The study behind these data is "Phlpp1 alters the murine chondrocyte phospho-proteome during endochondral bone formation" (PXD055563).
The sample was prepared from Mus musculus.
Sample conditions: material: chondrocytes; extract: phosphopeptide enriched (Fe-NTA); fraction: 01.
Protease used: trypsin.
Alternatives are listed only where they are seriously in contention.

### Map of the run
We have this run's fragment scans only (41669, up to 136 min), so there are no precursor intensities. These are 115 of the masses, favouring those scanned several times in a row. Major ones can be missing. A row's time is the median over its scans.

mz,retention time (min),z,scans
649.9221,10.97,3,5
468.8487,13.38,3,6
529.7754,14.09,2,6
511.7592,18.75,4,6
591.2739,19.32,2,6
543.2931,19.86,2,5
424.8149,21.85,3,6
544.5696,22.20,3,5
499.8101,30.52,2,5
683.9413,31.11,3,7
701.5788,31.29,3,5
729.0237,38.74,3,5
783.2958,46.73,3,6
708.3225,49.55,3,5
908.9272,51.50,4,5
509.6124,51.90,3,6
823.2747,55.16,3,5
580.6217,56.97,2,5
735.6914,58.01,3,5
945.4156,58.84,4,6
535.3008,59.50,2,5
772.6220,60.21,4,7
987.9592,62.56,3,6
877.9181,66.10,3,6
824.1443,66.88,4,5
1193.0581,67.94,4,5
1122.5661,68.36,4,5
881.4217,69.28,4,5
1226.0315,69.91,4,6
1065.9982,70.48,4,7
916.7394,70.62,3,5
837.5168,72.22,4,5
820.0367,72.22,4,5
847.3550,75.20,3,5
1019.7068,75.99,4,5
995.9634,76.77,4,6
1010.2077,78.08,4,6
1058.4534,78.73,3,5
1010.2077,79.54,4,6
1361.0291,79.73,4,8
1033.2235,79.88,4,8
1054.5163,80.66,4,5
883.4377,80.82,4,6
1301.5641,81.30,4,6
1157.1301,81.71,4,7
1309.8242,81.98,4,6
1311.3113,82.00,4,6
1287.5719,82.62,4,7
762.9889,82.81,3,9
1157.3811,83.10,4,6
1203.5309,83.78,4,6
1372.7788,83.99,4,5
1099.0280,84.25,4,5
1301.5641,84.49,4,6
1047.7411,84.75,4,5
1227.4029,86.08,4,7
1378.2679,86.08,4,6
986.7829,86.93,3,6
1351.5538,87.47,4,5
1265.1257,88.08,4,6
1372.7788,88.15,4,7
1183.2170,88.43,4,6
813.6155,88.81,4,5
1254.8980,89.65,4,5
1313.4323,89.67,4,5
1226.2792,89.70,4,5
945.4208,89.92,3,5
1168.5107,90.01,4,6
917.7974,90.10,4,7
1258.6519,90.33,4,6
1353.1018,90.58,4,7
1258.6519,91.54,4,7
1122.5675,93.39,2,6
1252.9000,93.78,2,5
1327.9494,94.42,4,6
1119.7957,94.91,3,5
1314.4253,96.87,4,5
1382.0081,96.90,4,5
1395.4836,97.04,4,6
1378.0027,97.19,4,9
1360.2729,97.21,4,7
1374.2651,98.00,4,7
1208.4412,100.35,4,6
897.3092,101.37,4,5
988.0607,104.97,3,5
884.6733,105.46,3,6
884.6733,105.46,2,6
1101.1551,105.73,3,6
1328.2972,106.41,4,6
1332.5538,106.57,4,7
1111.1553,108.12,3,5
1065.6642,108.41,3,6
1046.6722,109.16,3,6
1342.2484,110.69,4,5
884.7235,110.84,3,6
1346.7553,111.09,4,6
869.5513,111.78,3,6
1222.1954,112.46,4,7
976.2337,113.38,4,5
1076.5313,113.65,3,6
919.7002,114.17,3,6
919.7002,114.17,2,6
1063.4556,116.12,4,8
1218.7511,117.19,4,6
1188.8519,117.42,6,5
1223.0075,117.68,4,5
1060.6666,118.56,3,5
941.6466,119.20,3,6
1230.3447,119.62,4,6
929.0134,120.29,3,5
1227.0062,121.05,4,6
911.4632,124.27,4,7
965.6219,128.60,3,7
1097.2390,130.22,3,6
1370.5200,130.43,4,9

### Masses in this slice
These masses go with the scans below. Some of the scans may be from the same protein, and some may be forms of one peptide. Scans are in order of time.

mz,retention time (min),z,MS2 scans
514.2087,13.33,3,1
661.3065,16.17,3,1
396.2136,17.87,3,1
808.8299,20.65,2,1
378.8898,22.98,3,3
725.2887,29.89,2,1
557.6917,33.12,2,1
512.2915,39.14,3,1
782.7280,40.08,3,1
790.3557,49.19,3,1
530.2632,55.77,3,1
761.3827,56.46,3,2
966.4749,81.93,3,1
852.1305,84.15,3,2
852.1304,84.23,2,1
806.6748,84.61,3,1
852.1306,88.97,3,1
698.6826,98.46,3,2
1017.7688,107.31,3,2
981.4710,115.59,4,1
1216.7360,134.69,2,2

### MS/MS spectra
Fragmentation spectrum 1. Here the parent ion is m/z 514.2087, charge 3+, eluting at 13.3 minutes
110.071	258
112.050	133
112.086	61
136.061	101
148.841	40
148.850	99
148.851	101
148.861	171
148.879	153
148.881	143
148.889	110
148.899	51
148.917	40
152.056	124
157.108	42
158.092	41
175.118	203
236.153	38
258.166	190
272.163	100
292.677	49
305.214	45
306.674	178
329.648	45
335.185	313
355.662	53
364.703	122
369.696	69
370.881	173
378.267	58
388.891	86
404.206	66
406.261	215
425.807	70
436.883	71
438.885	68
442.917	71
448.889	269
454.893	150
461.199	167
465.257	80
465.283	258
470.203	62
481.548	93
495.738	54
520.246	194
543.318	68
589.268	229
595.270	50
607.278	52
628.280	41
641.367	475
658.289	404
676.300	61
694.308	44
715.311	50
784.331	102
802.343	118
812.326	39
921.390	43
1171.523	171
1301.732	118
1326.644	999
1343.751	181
Peaks accounted for: 175.118 = y1 +R, 520.246 = y6, 607.278 = y7 +S, 406.261 = b1 +[+304.2071]-T, 543.318 = b2 +H, 272.163 = b2++, 355.662 = b3++ +S[+79.9663], 157.108 = y1-H2O, 158.092 = y1-NH3, 589.268 = y7-H2O, 676.300 = y8-H3PO4, 306.674 = b3-H3PO4++, 335.185 = b4-H3PO4++, 378.267 = a1, 481.548 = p-H3PO4+++, 110.071 = immonium H, 112.086 = immonium R-NH3, 305.214 = intact tag
Call: [+304.2071]-THS[+79.9663]GS[+79.9663]SGGSGSR [60%]; [+304.2071]-THS[+79.9663]GSS[+79.9663]GGSGSR [35%]
Source protein: Abl interactor 1 (Abi1, Q8CBW3)

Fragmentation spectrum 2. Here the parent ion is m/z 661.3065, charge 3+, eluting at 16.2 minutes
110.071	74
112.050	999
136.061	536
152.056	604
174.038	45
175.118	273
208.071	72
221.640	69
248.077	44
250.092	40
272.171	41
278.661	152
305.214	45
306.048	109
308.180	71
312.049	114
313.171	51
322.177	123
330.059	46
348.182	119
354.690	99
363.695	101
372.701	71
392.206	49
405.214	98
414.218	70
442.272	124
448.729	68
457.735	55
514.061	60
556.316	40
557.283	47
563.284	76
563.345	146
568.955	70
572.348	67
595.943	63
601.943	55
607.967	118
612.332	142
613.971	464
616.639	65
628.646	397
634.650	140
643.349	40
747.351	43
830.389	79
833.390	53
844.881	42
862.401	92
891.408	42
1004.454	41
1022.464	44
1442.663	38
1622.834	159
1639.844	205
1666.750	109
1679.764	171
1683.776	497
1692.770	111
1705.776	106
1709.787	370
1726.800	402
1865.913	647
Peaks accounted for: 175.118 = y1 +R, 348.182 = y6++, 442.272 = b1 +[+304.2071]-H, 221.640 = b1++, 556.316 = b2 +N, 278.661 = b2++, 643.349 = b3 +S, 322.177 = b3++, 1442.663 = y14-H3PO4, 313.171 = b3-H2O++, 363.695 = b4-H3PO4++, 414.218 = b5-H3PO4++, 457.735 = b6-H3PO4++, 628.646 = p-H3PO4+++, 110.071 = immonium H, 305.214 = intact tag
Call: [+304.2071]-HNST[+79.9663]TSSTSSGGYRR [50%]; [+304.2071]-HNSTT[+79.9663]SSTSSGGYRR [30%]; [+304.2071]-HNS[+79.9663]TTSSTSSGGYRR [10%]; [+304.2071]-HNSTTS[+79.9663]STSSGGYRR [5%]
Source protein: Abl interactor 1 (Abi1, Q8CBW3)

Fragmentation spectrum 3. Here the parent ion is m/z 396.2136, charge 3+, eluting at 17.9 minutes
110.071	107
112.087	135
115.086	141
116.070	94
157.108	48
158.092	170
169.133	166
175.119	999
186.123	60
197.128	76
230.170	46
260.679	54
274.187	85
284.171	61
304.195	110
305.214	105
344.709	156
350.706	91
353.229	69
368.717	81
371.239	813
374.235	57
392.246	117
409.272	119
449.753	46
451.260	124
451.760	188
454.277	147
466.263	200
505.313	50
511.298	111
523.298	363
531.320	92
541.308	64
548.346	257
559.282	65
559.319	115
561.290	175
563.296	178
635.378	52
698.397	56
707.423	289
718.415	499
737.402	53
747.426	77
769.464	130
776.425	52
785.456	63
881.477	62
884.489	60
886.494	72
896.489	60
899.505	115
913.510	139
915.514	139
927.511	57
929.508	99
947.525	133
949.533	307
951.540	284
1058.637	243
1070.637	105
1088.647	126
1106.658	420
Peaks accounted for: 175.119 = y1 +R, 274.187 = y2 +V, 371.239 = y3 +P, 186.123 = y3++, 392.246 = b1 +[+304.2071]-S, 548.346 = b2 +R, 635.378 = b3 +S, 157.108 = y1-H2O, 158.092 = y1-NH3, 353.229 = y3-H2O, 454.277 = y4-H3PO4, 541.308 = y5-H3PO4, 531.320 = b2-NH3, 718.415 = b4-H3PO4, 112.087 = immonium R-NH3, 305.214 = intact tag
Call: [+304.2071]-SRST[+79.9663]PVR [98%]
Source protein: Apoptotic chromatin condensation inducer in the nucleus (Acin1, Q9JIX8)

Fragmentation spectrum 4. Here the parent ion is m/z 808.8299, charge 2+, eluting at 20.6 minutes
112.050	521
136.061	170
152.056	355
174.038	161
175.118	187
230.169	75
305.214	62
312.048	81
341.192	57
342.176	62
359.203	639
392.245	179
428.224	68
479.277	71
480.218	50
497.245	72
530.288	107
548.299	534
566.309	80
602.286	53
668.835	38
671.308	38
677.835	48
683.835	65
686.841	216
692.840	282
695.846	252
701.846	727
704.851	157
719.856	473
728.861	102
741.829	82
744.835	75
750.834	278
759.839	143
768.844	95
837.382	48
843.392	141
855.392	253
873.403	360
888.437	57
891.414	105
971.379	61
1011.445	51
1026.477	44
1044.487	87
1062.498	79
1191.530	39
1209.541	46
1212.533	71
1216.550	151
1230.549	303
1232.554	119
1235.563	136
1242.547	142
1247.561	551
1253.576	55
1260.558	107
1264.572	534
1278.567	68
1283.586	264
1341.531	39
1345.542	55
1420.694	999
Peaks accounted for: 175.118 = y1 +R, 359.203 = y3 +PS, 971.379 = y9, 392.245 = b1 +[+304.2071]-S, 479.277 = b2 +S, 341.192 = y3-H2O, 342.176 = y3-NH3, 428.224 = y4-H3PO4, 602.286 = y6-H3PO4, 873.403 = y9-H3PO4, 548.299 = b3-H3PO4, 759.839 = p-H3PO4++, 305.214 = intact tag
Call: [+304.2071]-SSS[+79.9663]PSSSSS[+79.9663]PSR [90%]
Source protein: Apoptotic chromatin condensation inducer in the nucleus (Acin1, Q9JIX8)

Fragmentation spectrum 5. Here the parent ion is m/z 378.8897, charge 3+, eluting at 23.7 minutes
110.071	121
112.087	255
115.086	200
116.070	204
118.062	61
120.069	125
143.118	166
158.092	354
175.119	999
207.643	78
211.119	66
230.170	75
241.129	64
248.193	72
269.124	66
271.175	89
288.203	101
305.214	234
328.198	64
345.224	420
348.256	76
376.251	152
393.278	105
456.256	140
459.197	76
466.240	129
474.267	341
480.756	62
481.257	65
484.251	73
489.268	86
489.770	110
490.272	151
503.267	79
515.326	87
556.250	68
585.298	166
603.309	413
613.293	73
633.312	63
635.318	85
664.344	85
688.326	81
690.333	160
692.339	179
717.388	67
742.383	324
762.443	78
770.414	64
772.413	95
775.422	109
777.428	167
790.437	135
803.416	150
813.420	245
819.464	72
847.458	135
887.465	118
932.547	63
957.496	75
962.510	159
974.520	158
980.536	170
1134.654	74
Peaks accounted for: 175.119 = y1 +R, 288.203 = y2 +I, 345.224 = y3 +G, 474.267 = y4 +E, 603.309 = y5 +E, 376.251 = b1 +[+304.2071]-A, 790.437 = b4 +REE, 847.458 = b5 +G, 158.092 = y1-NH3, 271.175 = y2-NH3, 328.198 = y3-NH3, 456.256 = y4-H2O, 585.298 = y5-H2O, 742.383 = y6-NH3, 515.326 = b2-NH3, 348.256 = a1, 762.443 = a4, 819.464 = a5, 1134.654 = p, 112.087 = immonium R-NH3, 305.214 = intact tag
Call: [+304.2071]-AREEGIR [95%]; [+304.2071]-AREEGLR [5%]
Source protein: Collagen alpha-2(VI) chain (Col6a2, Q02788) (or a close relative)

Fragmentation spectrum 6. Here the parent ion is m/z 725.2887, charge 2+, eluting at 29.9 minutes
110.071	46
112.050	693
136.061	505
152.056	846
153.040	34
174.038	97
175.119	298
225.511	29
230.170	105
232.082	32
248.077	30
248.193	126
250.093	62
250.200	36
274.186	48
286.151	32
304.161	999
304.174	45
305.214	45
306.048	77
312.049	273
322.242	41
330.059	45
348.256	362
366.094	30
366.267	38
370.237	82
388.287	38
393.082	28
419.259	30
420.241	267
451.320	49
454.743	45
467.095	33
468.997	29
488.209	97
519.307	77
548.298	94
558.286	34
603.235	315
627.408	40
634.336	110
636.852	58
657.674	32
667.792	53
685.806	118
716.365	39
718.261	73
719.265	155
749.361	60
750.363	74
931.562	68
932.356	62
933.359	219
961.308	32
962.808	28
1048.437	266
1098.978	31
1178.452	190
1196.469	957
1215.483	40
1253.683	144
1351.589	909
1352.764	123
Peaks accounted for: 175.119 = y1 +R, 304.161 = y2 +E, 420.241 = b1 +[+304.2071]-D, 519.307 = b2 +V, 634.336 = b3 +D, 749.361 = b4 +D, 286.151 = y2-H2O, 488.209 = y4-H3PO4, 603.235 = y5-H3PO4, 718.261 = y6-H3PO4, 932.356 = y8-H3PO4, 1048.437 = b7-H3PO4, 305.214 = intact tag
Call: [+304.2071]-DVDDDS[+79.9663]DER [99%]
Source protein: ATP-binding cassette sub-family F member 1 (Abcf1, Q6P542)

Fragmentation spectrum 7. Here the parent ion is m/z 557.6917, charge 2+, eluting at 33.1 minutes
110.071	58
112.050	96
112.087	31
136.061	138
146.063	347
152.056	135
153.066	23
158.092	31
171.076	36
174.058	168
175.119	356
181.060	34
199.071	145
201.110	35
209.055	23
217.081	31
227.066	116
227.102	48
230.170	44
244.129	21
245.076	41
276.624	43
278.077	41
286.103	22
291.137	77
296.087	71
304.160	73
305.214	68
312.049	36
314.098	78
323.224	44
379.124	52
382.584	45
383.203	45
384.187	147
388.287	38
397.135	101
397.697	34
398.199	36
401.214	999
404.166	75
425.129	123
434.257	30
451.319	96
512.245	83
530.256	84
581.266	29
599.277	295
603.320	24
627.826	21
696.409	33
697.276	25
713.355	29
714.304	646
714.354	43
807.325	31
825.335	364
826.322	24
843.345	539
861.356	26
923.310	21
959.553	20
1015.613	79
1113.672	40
Peaks accounted for: 175.119 = y1 +R, 304.160 = y2 +E, 401.214 = y3 +P, 530.256 = y4 +E, 174.058 = b1 +[+42.0106]-M, 158.092 = y1-NH3, 383.203 = y3-H2O, 384.187 = y3-NH3, 512.245 = y4-H2O, 599.277 = y5-H3PO4, 714.304 = y6-H3PO4, 843.345 = y7-H3PO4, 923.310 = y7-H2O, 146.063 = a1, 217.081 = int ED-CO, 227.066 = int ED-H2O, 227.102 = int EP, 245.076 = int ED, 112.087 = immonium R-NH3
Call: [+42.0106]-MEDS[+79.9663]EPER [99%]
Source protein: Probable ATP-dependent RNA helicase DDX41 (Ddx41, Q91VN6)

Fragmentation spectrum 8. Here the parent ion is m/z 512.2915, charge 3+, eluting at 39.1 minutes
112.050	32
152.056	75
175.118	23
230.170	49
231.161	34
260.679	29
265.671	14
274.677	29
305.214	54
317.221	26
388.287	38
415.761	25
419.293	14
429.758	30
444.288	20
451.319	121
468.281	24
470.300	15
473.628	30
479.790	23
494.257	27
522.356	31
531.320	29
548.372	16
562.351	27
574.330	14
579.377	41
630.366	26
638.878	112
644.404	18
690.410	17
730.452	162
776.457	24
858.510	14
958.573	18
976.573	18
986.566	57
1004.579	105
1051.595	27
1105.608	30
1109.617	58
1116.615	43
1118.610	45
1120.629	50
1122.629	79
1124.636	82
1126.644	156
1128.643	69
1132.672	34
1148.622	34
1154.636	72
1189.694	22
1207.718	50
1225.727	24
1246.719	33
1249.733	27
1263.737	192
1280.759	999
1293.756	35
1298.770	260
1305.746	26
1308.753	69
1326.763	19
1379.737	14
Peaks accounted for: 451.319 = y1 +K[+304.2071], 579.377 = y2 +Q, 494.257 = y5++ +IS[+79.9663]Q, 231.161 = b1++ +[+304.2071]-R, 274.677 = b2++ +S, 562.351 = y2-NH3, 690.410 = y3-NH3, 776.457 = y4-H3PO4, 976.573 = y6-H3PO4, 531.320 = b2-NH3, 265.671 = b2-H2O++, 644.404 = b3-NH3, 730.452 = b4-H3PO4, 858.510 = b5-H3PO4, 429.758 = b5-H3PO4++, 986.566 = b6-H3PO4, 305.214 = intact tag
Call: [+304.2071]-RSIS[+79.9663]QQK[+304.2071] [99%]
Source protein: Apoptotic chromatin condensation inducer in the nucleus (Acin1, Q9JIX8)

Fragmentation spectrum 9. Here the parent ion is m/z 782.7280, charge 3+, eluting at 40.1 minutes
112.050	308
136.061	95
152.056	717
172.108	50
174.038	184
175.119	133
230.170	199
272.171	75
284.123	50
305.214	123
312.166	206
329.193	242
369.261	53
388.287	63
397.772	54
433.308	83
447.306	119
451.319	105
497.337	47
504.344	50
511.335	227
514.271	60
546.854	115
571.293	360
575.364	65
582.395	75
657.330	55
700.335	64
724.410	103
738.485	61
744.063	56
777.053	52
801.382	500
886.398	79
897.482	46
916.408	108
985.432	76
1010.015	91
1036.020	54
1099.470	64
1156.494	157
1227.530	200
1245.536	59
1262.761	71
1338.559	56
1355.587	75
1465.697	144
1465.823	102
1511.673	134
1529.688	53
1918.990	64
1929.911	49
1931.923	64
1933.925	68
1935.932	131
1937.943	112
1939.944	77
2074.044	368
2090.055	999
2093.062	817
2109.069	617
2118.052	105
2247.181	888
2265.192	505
Peaks accounted for: 175.119 = y1 +R, 329.193 = y3 +PG, 514.271 = y5 +GQ, 571.293 = y6 +G, 700.335 = y7 +E, 801.382 = y8 +T, 916.408 = y9 +D, 369.261 = b1++ +[+304.2071]-K[+304.2071], 397.772 = b2++ +G, 447.306 = b3++ +V, 511.335 = b4++ +Q, 546.854 = b5++ +A, 575.364 = b6++ +G, 312.166 = y3-NH3, 985.432 = y10-H3PO4, 1099.470 = y11-H3PO4, 1156.494 = y12-H3PO4, 1227.530 = y13-H3PO4, 1355.587 = y14-H3PO4, 1511.673 = y16-H3PO4, 724.410 = b9-H3PO4++, 777.053 = p-NH3+++, 305.214 = intact tag
Call: [+304.2071]-K[+304.2071]GVQAGNS[+79.9663]DTEGGQPGR [99%]
Source protein: Apoptotic chromatin condensation inducer in the nucleus (Acin1, Q9JIX8)

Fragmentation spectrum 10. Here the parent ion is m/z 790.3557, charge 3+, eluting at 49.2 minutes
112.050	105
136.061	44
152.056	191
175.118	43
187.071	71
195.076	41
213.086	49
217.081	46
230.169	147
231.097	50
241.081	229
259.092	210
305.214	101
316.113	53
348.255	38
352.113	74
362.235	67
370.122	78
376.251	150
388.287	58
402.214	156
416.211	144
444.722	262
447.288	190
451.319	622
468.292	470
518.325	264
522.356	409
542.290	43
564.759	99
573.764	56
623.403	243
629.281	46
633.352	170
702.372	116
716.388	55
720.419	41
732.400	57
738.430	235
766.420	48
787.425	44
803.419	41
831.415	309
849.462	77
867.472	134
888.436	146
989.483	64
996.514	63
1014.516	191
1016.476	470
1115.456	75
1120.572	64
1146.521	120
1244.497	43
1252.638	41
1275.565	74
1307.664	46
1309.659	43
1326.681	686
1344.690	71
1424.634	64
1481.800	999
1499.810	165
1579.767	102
Peaks accounted for: 451.319 = y1 +K[+304.2071], 522.356 = y2 +A, 623.403 = y3 +T, 738.430 = y4 +D, 867.472 = y5 +E, 996.514 = y6 +E, 376.251 = b1 +[+304.2071]-A, 447.288 = b2 +A, 518.325 = b3 +A, 633.352 = b4 +D, 1115.456 = b8, 1244.497 = b9 +E, 720.419 = y4-H2O, 849.462 = y5-H2O, 702.372 = b5-H3PO4, 831.415 = b6-H3PO4, 888.436 = b7-H3PO4, 1146.521 = b9-H3PO4, 1275.565 = b10-H3PO4, 348.255 = a1, 316.113 = int EGE, 305.214 = intact tag
Call: [+304.2071]-AAADS[+79.9663]EGEEEEEDTAK[+304.2071] [99%]
Source protein: ATP-binding cassette sub-family F member 1 (Abcf1, Q6P542)

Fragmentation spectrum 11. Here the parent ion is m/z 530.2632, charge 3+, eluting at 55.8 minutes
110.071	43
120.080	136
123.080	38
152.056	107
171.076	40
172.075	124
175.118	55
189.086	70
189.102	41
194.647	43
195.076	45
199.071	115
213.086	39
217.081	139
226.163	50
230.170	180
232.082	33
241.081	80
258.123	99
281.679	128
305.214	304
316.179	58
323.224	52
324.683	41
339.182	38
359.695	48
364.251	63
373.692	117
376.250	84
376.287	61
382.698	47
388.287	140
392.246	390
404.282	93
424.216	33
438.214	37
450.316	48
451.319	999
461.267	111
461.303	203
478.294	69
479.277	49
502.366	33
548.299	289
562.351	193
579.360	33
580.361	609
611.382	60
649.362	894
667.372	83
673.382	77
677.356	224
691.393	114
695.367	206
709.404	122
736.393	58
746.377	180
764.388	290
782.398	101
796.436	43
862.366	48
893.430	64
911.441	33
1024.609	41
Peaks accounted for: 451.319 = y1 +K[+304.2071], 226.163 = y1++, 580.361 = y2 +E, 709.404 = y3 +E, 796.436 = y4 +S, 392.246 = b1 +[+304.2071]-S, 479.277 = b2 +S, 562.351 = y2-H2O, 281.679 = y2-H2O++, 691.393 = y3-H2O, 461.267 = b2-H2O, 548.299 = b3-H3PO4, 695.367 = b4-H3PO4, 782.398 = b5-H3PO4, 862.366 = b5-H2O, 911.441 = b6-H3PO4, 364.251 = a1, 189.086 = int SE-CO, 199.071 = int SE-H2O, 217.081 = int SE, 120.080 = immonium F, 305.214 = intact tag
Call: [+304.2071]-SSS[+79.9663]FSEEK[+304.2071] [95%]
Source protein: Apoptotic chromatin condensation inducer in the nucleus (Acin1, Q9JIX8)

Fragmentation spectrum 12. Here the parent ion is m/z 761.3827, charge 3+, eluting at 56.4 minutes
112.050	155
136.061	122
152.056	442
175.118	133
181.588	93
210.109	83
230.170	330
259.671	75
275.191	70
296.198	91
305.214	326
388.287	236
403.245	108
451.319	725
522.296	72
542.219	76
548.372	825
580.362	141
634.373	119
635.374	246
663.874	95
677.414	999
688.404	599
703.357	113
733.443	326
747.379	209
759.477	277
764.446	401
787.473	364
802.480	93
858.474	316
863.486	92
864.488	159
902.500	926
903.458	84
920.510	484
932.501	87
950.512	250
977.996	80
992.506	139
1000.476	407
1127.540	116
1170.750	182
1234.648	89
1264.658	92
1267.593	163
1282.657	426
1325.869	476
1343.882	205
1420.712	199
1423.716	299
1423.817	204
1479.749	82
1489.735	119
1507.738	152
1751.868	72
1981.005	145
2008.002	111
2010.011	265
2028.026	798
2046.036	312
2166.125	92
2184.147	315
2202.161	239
Peaks accounted for: 451.319 = y1 +K[+304.2071], 580.362 = y2 +E, 677.414 = y3 +P, 764.446 = y4 +S, 950.512 = y6 +GE, 1282.657 = y9 +GFQ, 259.671 = b2++ +[+304.2071]-GR, 1000.476 = b6, 932.501 = y6-H2O, 1264.658 = y9-H2O, 688.404 = b4-H3PO4, 787.473 = b5-H3PO4, 902.500 = b6-H3PO4, 1234.648 = b9-H3PO4, 1420.712 = b11-H3PO4, 1507.738 = b12-H3PO4, 305.214 = intact tag
Call: [+304.2071]-GRTS[+79.9663]VDGFQGESPEK[+304.2071] [75%]; [+304.2071]-GRT[+79.9663]SVDGFQGESPEK[+304.2071] [20%]
Source protein: Isoform 2 of Chromodomain Y-like protein (Cdyl, Q9WTK2-2) (or a close relative)

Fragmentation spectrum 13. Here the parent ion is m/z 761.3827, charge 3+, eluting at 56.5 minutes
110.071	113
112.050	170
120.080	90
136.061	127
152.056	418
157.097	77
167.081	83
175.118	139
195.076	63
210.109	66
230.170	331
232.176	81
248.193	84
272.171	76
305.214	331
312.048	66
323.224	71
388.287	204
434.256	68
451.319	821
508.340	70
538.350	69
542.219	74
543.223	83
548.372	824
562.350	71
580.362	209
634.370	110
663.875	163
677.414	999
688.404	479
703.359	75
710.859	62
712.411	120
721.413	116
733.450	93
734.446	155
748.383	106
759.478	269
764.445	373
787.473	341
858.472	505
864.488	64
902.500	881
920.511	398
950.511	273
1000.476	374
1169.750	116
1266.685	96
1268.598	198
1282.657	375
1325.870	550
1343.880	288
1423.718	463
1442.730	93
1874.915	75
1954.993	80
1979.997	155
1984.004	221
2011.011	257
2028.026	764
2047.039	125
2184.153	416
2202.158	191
Peaks accounted for: 451.319 = y1 +K[+304.2071], 580.362 = y2 +E, 677.414 = y3 +P, 764.445 = y4 +S, 950.511 = y6 +GE, 1282.657 = y9 +GFQ, 1000.476 = b6, 562.350 = y2-H2O, 688.404 = b4-H3PO4, 787.473 = b5-H3PO4, 902.500 = b6-H3PO4, 710.859 = b11-H3PO4++, 120.080 = immonium F, 305.214 = intact tag
Call: [+304.2071]-GRTS[+79.9663]VDGFQGESPEK[+304.2071] [70%]; [+304.2071]-GRT[+79.9663]SVDGFQGESPEK[+304.2071] [25%]
Source protein: Isoform 2 of Chromodomain Y-like protein (Cdyl, Q9WTK2-2) (or a close relative)

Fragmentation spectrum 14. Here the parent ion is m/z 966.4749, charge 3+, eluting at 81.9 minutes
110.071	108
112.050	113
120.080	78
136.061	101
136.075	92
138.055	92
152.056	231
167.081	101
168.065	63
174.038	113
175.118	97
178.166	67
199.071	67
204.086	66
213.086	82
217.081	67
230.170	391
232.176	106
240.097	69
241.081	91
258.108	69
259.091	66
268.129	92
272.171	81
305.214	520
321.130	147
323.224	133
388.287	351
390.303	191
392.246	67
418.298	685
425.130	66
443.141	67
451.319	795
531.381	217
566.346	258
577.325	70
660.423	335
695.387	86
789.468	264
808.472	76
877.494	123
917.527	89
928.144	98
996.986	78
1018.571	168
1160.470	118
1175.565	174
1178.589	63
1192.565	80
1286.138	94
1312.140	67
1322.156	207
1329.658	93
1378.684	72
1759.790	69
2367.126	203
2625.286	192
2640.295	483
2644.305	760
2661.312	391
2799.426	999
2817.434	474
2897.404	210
Peaks accounted for: 451.319 = y1 +K[+304.2071], 566.346 = y2 +D, 695.387 = y3 +E, 808.472 = y4 +I, 418.298 = b1 +[+304.2071]-L, 531.381 = b2 +L, 660.423 = b3 +E, 789.468 = b4 +E, 917.527 = b5 +Q, 1018.571 = b6 +T, 1378.684 = b9 +C[+57.0215]EA, 877.494 = y5-H3PO4, 390.303 = a1, 2897.404 = p, 305.214 = intact tag
Call: [+304.2071]-LLEEQTC[+57.0215]EAASETRS[+79.9663]IEDK[+304.2071] [80%]; [+304.2071]-LLEEQTC[+57.0215]EAASET[+79.9663]RSIEDK[+304.2071] [10%]; [+304.2071]-LLEEQTC[+57.0215]EAAS[+79.9663]ETRSIEDK[+304.2071] [10%]
Source protein: A-kinase anchor protein 8 (Akap8, Q9DBR0)

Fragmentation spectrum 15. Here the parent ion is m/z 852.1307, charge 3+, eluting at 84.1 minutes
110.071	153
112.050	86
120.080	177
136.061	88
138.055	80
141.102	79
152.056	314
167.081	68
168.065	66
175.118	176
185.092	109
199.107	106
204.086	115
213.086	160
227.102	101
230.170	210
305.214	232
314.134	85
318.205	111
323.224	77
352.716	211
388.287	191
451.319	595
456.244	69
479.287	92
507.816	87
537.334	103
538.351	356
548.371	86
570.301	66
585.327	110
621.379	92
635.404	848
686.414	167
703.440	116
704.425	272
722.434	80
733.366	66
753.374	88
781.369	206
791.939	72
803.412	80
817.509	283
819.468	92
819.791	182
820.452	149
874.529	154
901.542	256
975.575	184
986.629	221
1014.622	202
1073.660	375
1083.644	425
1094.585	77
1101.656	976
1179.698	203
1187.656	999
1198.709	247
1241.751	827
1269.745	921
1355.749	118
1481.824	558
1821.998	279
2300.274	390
Peaks accounted for: 451.319 = y1 +K[+304.2071], 538.351 = y2 +S, 635.404 = y3 +P, 318.205 = y3++, 703.440 = b3 +[+304.2071]-REL, 901.542 = b5 +PT, 1014.622 = b6 +L, 507.816 = b6++, 1101.656 = b7 +S, 1198.709 = b8 +P, 1269.745 = b9 +A, 1481.824 = b11 +PD, 791.939 = b12++ +T, 820.452 = b13++ +G, 704.425 = y4-H3PO4, 352.716 = y4-H3PO4++, 817.509 = y5-H3PO4, 874.529 = y6-H3PO4, 975.575 = y7-H3PO4, 1187.656 = y9-H3PO4, 1355.749 = y11-H3PO4, 686.414 = b3-NH3, 1083.644 = b7-H2O, 1821.998 = b15-H3PO4, 986.629 = a6, 1073.660 = a7, 1241.751 = a9, 819.468 = p-H3PO4+++, 167.081 = int SP-H2O, 185.092 = int SP, 199.107 = int PT, 213.086 = int PD, 314.134 = int PDT, 305.214 = intact tag
Call: [+304.2071]-RELPTLSPAPDTGLS[+79.9663]PSK[+304.2071] [99%]
Source protein: Isoform 2 of Phosphatidylinositol 4-kinase beta (Pi4kb, Q8BKC8-2) (or a close relative)

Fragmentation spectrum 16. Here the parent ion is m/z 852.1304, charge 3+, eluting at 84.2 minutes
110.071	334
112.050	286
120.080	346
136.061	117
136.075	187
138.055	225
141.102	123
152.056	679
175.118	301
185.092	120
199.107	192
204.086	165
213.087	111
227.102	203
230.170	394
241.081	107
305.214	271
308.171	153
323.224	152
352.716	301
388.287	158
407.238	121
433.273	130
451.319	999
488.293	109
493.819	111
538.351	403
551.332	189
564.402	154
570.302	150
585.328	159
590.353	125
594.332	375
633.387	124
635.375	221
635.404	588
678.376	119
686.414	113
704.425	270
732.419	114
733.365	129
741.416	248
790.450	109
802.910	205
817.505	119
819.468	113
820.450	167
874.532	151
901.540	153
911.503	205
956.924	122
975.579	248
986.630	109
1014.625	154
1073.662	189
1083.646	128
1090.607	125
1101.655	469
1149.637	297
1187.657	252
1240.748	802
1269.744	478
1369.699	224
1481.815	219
The same precursor as scan 15 and at about the same time. Recurring here: that scan's b6, b7, b9, b11, b13++, y1, y2 and y3.
Peaks accounted for: 451.319 = y1 +K[+304.2071], 538.351 = y2 +S, 635.404 = y3 +P, 590.353 = b2 +[+304.2071]-RE, 901.540 = b5 +LPT, 1014.625 = b6 +L, 1101.655 = b7 +S, 551.332 = b7++, 1269.744 = b9 +PA, 635.375 = b9++, 1481.815 = b11 +PD, 741.416 = b11++, 820.450 = b13++ +TG, 704.425 = y4-H3PO4, 352.716 = y4-H3PO4++, 817.505 = y5-H3PO4, 874.532 = y6-H3PO4, 975.579 = y7-H3PO4, 488.293 = y7-H3PO4++, 1090.607 = y8-H3PO4, 1187.657 = y9-H3PO4, 594.332 = y9-H3PO4++, 678.376 = y11-H3PO4++, 686.414 = b3-NH3, 1083.646 = b7-H2O, 911.503 = b15-H3PO4++, 986.630 = a6, 1073.662 = a7, 819.468 = p-H3PO4+++, 185.092 = int SP, 199.107 = int PT, 213.087 = int PD, 305.214 = intact tag
Call: [+304.2071]-RELPTLSPAPDTGLS[+79.9663]PSK[+304.2071] [99%]
Source protein: Isoform 2 of Phosphatidylinositol 4-kinase beta (Pi4kb, Q8BKC8-2) (or a close relative)

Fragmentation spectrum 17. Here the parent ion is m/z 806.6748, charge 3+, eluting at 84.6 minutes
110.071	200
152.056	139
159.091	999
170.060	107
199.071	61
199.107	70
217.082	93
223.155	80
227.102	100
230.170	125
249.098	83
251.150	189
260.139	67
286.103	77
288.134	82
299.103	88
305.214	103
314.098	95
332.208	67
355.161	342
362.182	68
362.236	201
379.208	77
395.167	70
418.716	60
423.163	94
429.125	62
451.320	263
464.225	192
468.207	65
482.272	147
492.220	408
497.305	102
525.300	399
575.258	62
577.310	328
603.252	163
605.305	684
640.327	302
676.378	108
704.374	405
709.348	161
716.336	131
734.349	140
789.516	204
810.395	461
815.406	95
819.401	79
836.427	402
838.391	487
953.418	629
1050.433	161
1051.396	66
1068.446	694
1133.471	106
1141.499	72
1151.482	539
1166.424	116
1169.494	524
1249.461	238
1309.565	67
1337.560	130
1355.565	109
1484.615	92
Peaks accounted for: 482.272 = y4, 836.427 = y7 +PEQ, 418.716 = y7++, 362.236 = b1 +[+304.2071]-G, 525.300 = b2 +Y, 640.327 = b3 +D, 1051.396 = b6 +S[+79.9663]ED, 1166.424 = b7 +D, 819.401 = y7-NH3, 709.348 = b4-H3PO4, 838.391 = b5-H3PO4, 953.418 = b6-H3PO4, 1068.446 = b7-H3PO4, 1169.494 = b8-H3PO4, 1249.461 = b8-H2O, 1355.565 = b9-H3PO4, 1484.615 = b10-H3PO4, 497.305 = a2, 199.071 = int DT-H2O, 199.107 = int EP-CO, 217.082 = int DT, 223.155 = int HL-CO, 227.102 = int EP, 251.150 = int HL, 260.139 = int TW-CO, 288.134 = int TW, 355.161 = int PEQ, 379.208 = int QHL, 395.167 = int EQH, 492.220 = int PEQH, 605.305 = int PEQHL, 704.374 = int PEQHLV, 110.071 = immonium H, 159.091 = immonium W, 305.214 = intact tag
Call: [+304.2071]-GYDS[+79.9663]EDDTWEPEQHLVN [99%]
Source protein: Isoform 2 of Chromodomain Y-like protein (Cdyl, Q9WTK2-2) (or a close relative)

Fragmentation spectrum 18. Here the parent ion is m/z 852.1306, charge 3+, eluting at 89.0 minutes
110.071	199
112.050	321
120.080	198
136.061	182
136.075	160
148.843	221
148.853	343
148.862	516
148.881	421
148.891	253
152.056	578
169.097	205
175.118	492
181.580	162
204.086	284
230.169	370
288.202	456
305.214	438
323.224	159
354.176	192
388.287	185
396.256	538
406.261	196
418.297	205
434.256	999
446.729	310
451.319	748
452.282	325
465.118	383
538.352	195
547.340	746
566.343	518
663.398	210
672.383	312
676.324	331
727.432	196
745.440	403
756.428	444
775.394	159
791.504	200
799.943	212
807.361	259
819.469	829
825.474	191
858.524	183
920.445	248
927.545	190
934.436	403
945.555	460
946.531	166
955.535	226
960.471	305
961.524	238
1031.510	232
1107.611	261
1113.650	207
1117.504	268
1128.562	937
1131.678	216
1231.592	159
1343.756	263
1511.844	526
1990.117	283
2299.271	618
Peaks accounted for: 175.118 = y1 +R, 791.504 = y4 +PSK[+304.2071], 396.256 = y4++, 434.256 = b1 +[+304.2071]-E, 547.340 = b2 +L, 745.440 = b4 +PT, 858.524 = b5 +L, 945.555 = b6 +S, 1113.650 = b8 +PA, 1131.678 = y8-H3PO4, 566.343 = y8-H3PO4++, 1343.756 = y10-H3PO4, 672.383 = y10-H3PO4++, 1511.844 = y12-H3PO4, 756.428 = y12-H3PO4++, 799.943 = y13-H3PO4++, 955.535 = y16-H3PO4++, 727.432 = b4-H2O, 927.545 = b6-H2O, 406.261 = a1, 819.469 = p-H3PO4+++, 305.214 = intact tag
Call: [+304.2071]-ELPTLSPAPDTGLS[+79.9663]PSK[+304.2071]R [95%]; [+304.2071]-ELPTLSPAPDT[+79.9663]GLSPSK[+304.2071]R [5%]
Source protein: Isoform 2 of Phosphatidylinositol 4-kinase beta (Pi4kb, Q8BKC8-2) (or a close relative)

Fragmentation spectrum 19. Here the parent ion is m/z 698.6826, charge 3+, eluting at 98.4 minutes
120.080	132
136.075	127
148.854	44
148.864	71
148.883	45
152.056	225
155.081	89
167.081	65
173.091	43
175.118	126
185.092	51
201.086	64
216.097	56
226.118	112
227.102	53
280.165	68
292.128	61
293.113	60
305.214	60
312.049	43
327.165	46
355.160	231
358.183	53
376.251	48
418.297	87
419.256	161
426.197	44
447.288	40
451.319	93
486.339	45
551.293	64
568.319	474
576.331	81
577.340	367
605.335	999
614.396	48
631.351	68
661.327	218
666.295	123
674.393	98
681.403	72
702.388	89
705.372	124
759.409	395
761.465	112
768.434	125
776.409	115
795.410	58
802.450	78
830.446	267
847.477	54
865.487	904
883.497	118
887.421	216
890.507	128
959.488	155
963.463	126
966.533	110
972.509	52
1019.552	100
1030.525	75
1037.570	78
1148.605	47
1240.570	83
Peaks accounted for: 175.118 = y1 +R, 666.295 = y6, 963.463 = y9 +PSL, 419.256 = b2 +[+304.2071]-GG, 605.335 = b3 +W, 702.388 = b4 +P, 759.409 = b5 +G, 830.446 = b6 +A, 959.488 = b7 +E, 1030.525 = b8 +A, 358.183 = y4-H3PO4, 568.319 = y6-H3PO4, 681.403 = y7-H3PO4, 768.434 = y8-H3PO4, 865.487 = y9-H3PO4, 966.533 = y10-H3PO4, 1037.570 = y11-H3PO4, 577.340 = a3, 674.393 = a4, 802.450 = a6, 155.081 = int PG, 167.081 = int PS-H2O, 173.091 = int AT, 185.092 = int PS, 201.086 = int AE, 226.118 = int PGA, 355.160 = int PGAE, 426.197 = int PGAEA, 305.214 = intact tag
Call: [+304.2071]-GGWPGAEATPSLPLGGS[+79.9663]R [99%]
Source protein: Transcription factor BTF3 (Btf3, Q64152)

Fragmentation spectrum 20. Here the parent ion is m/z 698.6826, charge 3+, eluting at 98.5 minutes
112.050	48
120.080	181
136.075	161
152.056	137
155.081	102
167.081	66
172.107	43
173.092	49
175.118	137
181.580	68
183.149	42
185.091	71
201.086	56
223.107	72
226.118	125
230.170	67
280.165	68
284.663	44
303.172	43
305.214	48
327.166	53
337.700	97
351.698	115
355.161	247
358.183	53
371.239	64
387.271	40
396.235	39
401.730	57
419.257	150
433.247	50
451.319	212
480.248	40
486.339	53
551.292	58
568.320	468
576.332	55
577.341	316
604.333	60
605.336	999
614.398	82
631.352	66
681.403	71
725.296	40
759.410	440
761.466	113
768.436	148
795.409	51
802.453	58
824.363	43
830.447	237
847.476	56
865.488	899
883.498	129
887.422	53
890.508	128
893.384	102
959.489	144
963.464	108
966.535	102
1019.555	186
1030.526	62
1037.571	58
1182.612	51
The same precursor as scan 19 and at about the same time. Recurring here: scan 19's b2, b3, b5, b6, b7, b8, y1 and y9.
Peaks accounted for: 175.118 = y1 +R, 963.464 = y9, 419.257 = b2 +[+304.2071]-GG, 605.336 = b3 +W, 759.410 = b5 +PG, 830.447 = b6 +A, 959.489 = b7 +E, 1030.526 = b8 +A, 358.183 = y4-H3PO4, 568.320 = y6-H3PO4, 284.663 = y6-H3PO4++, 681.403 = y7-H3PO4, 768.436 = y8-H3PO4, 865.488 = y9-H3PO4, 433.247 = y9-H3PO4++, 966.535 = y10-H3PO4, 1037.571 = y11-H3PO4, 577.341 = a3, 802.453 = a6, 155.081 = int PG, 167.081 = int PS-H2O, 173.092 = int AT, 185.091 = int PS, 201.086 = int AE, 226.118 = int PGA, 355.161 = int PGAE, 305.214 = intact tag
Call: [+304.2071]-GGWPGAEATPSLPLGGS[+79.9663]R [99%]
Source protein: Transcription factor BTF3 (Btf3, Q64152)

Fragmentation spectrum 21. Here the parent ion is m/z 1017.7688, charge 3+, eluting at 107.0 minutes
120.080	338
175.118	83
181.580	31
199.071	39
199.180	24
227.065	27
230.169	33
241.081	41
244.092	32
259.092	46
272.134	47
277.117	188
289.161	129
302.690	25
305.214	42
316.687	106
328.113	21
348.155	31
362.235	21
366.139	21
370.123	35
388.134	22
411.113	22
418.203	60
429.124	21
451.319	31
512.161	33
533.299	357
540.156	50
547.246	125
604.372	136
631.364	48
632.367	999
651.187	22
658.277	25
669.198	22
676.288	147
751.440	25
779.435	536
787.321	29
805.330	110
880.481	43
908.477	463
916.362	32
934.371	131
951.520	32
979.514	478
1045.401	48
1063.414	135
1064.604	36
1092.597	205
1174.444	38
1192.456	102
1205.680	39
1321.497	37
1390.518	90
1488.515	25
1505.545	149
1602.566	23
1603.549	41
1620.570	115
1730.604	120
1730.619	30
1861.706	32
Peaks accounted for: 175.118 = y1 +R, 289.161 = y2 +N, 418.203 = y3 +E, 547.246 = y4 +E, 676.288 = y5 +E, 805.330 = y6 +E, 934.371 = y7 +E, 1063.414 = y8 +E, 1192.456 = y9 +E, 1321.497 = y10 +E, 362.235 = b1 +[+304.2071]-G, 533.299 = b3 +GN, 632.367 = b4 +V, 779.435 = b5 +F, 908.477 = b6 +E, 979.514 = b7 +A, 1092.597 = b8 +L, 1205.680 = b9 +I, 272.134 = y2-NH3, 658.277 = y5-H2O, 787.321 = y6-H2O, 916.362 = y7-H2O, 1045.401 = y8-H2O, 1174.444 = y9-H2O, 1390.518 = y11-H3PO4, 1505.545 = y12-H3PO4, 1620.570 = y13-H3PO4, 1861.706 = y15-H3PO4, 604.372 = a4, 751.440 = a5, 880.481 = a6, 951.520 = a7, 1064.604 = a8, 241.081 = int EE-H2O, 244.092 = int QD, 259.092 = int EE, 277.117 = int FE, 348.155 = int FEA, 370.123 = int EEE-H2O, 388.134 = int EEE, 120.080 = immonium F, 305.214 = intact tag
Call: [+304.2071]-GGNVFEALIQDDS[+79.9663]EEEEEEEENR [99%]
Source protein: ATP-binding cassette sub-family F member 1 (Abcf1, Q6P542)

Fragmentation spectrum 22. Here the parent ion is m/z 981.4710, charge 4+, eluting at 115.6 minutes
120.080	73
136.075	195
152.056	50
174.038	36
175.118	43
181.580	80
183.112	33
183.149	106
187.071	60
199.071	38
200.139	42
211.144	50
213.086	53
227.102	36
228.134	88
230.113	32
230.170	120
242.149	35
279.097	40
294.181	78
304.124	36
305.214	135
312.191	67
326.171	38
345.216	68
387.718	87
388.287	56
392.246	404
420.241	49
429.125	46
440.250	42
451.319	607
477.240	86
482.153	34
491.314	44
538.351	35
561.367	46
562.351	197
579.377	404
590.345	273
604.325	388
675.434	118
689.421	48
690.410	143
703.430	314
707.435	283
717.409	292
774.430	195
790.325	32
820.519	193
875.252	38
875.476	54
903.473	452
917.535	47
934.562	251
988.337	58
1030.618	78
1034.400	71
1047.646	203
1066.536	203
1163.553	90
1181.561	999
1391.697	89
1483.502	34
Peaks accounted for: 451.319 = y1 +K[+304.2071], 579.377 = y2 +Q, 707.435 = y3 +Q, 820.519 = y4 +L, 934.562 = y5 +N, 1047.646 = y6 +L, 392.246 = b1 +[+304.2071]-S, 604.325 = b3 +PD, 717.409 = b4 +L, 774.430 = b5 +G, 903.473 = b6 +E, 1066.536 = b7 +Y, 1181.561 = b8 +D, 1391.697 = b10 +PL, 561.367 = y2-H2O, 562.351 = y2-NH3, 689.421 = y3-H2O, 690.410 = y3-NH3, 917.535 = y5-NH3, 1030.618 = y6-NH3, 1163.553 = b8-H2O, 875.476 = a6, 183.149 = int PL-CO, 187.071 = int GE, 200.139 = int LN-CO, 211.144 = int PL, 213.086 = int PD, 228.134 = int LN, 230.113 = int TQ, 242.149 = int LQ, 279.097 = int YD, 294.181 = int PLT-H2O, 312.191 = int PLT, 326.171 = int PDL, 440.250 = int PLTQ, 136.075 = immonium Y, 305.214 = intact tag
Call: [+304.2071]-SPDLGEYDPLTQADSDES[+79.9663]EDDLVLNLQQK[+304.2071] [40%]; [+304.2071]-SPDLGEYDPLTQADS[+79.9663]DESEDDLVLNLQQK[+304.2071] [40%]; [+304.2071]-SPDLGEYDPLT[+79.9663]QADSDESEDDLVLNLQQK[+304.2071] [20%]
Source protein: Protein FAM234B (Fam234b, Q8BYI8)

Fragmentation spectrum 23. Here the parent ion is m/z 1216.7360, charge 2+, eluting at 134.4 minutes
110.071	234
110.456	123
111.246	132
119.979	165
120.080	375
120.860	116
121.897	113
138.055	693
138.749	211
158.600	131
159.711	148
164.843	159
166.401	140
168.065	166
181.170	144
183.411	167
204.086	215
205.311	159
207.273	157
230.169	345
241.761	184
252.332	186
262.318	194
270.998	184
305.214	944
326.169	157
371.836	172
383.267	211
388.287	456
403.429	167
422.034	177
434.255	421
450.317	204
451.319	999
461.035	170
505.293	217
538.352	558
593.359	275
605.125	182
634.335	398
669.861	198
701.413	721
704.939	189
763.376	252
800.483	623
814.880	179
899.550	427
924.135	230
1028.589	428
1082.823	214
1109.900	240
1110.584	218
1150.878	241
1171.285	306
Peaks accounted for: -
Call: no peptide assigned

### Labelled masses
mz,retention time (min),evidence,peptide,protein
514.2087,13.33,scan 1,[+304.2071]-THS[+79.9663]GS[+79.9663]SGGSGSR (site uncertain),Abi1
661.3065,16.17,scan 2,[+304.2071]-HNST[+79.9663]TSSTSSGGYRR (site uncertain),Abi1
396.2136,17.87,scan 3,[+304.2071]-SRST[+79.9663]PVR,Acin1
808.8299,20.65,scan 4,[+304.2071]-SSS[+79.9663]PSSSSS[+79.9663]PSR,Acin1
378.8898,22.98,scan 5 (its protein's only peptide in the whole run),[+304.2071]-AREEGIR,Col6a2 (or a close relative) (rests on one peptide)
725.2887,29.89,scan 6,[+304.2071]-DVDDDS[+79.9663]DER,Abcf1
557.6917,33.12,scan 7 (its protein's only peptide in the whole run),[+42.0106]-MEDS[+79.9663]EPER,Ddx41 (rests on one peptide)
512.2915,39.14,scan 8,[+304.2071]-RSIS[+79.9663]QQK[+304.2071],Acin1
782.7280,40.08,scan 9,[+304.2071]-K[+304.2071]GVQAGNS[+79.9663]DTEGGQPGR,Acin1
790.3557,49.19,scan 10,[+304.2071]-AAADS[+79.9663]EGEEEEEDTAK[+304.2071],Abcf1
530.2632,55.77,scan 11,[+304.2071]-SSS[+79.9663]FSEEK[+304.2071],Acin1
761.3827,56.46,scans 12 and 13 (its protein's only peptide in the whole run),[+304.2071]-GRTS[+79.9663]VDGFQGESPEK[+304.2071] (site uncertain),Cdyl (or a close relative) (rests on one peptide)
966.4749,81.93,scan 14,[+304.2071]-LLEEQTC[+57.0215]EAASETRS[+79.9663]IEDK[+304.2071] (site uncertain),Akap8
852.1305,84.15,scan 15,[+304.2071]-RELPTLSPAPDTGLS[+79.9663]PSK[+304.2071],Pi4kb (or a close relative)
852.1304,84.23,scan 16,[+304.2071]-RELPTLSPAPDTGLS[+79.9663]PSK[+304.2071],Pi4kb (or a close relative)
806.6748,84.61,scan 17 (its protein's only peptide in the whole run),[+304.2071]-GYDS[+79.9663]EDDTWEPEQHLVN,Cdyl (or a close relative) (rests on one peptide)
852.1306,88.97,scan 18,[+304.2071]-ELPTLSPAPDTGLS[+79.9663]PSK[+304.2071]R (site uncertain),Pi4kb (or a close relative)
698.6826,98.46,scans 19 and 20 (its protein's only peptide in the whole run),[+304.2071]-GGWPGAEATPSLPLGGS[+79.9663]R,Btf3 (rests on one peptide)
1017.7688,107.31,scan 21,[+304.2071]-GGNVFEALIQDDS[+79.9663]EEEEEEEENR,Abcf1
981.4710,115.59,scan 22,[+304.2071]-SPDLGEYDPLTQADSDES[+79.9663]EDDLVLNLQQK[+304.2071] (site uncertain),Fam234b
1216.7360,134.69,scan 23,unknown,-

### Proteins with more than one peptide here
- Scans 1 and 2: 2 peptides of Abl interactor 1 (Abi1, Q8CBW3). These scans cover residues 238-249 and 294-308 of its 481 residues.
- Scans 3, 4, 8, 9 and 11: 5 peptides of Apoptotic chromatin condensation inducer in the nucleus (Acin1, Q9JIX8). These scans cover residues 206-213, 581-592, 831-847, 979-985 and 1326-1332 of its 1338 residues.
- Scans 6, 10 and 21: 3 peptides of ATP-binding cassette sub-family F member 1 (Abcf1, Q6P542). These scans cover residues 85-93, 126-148 and 190-205 of its 837 residues.
- Scans 12, 13 and 17: 2 peptides of Isoform 2 of Chromodomain Y-like protein (Cdyl, Q9WTK2-2). These scans cover residues 31-47 and 151-165 of its 544 residues. Each could also come from a close relative.
- Scans 15, 16 and 18: 2 peptides of Isoform 2 of Phosphatidylinositol 4-kinase beta (Pi4kb, Q8BKC8-2). These scans cover residues 252-270 of its 801 residues. Each could also come from a close relative.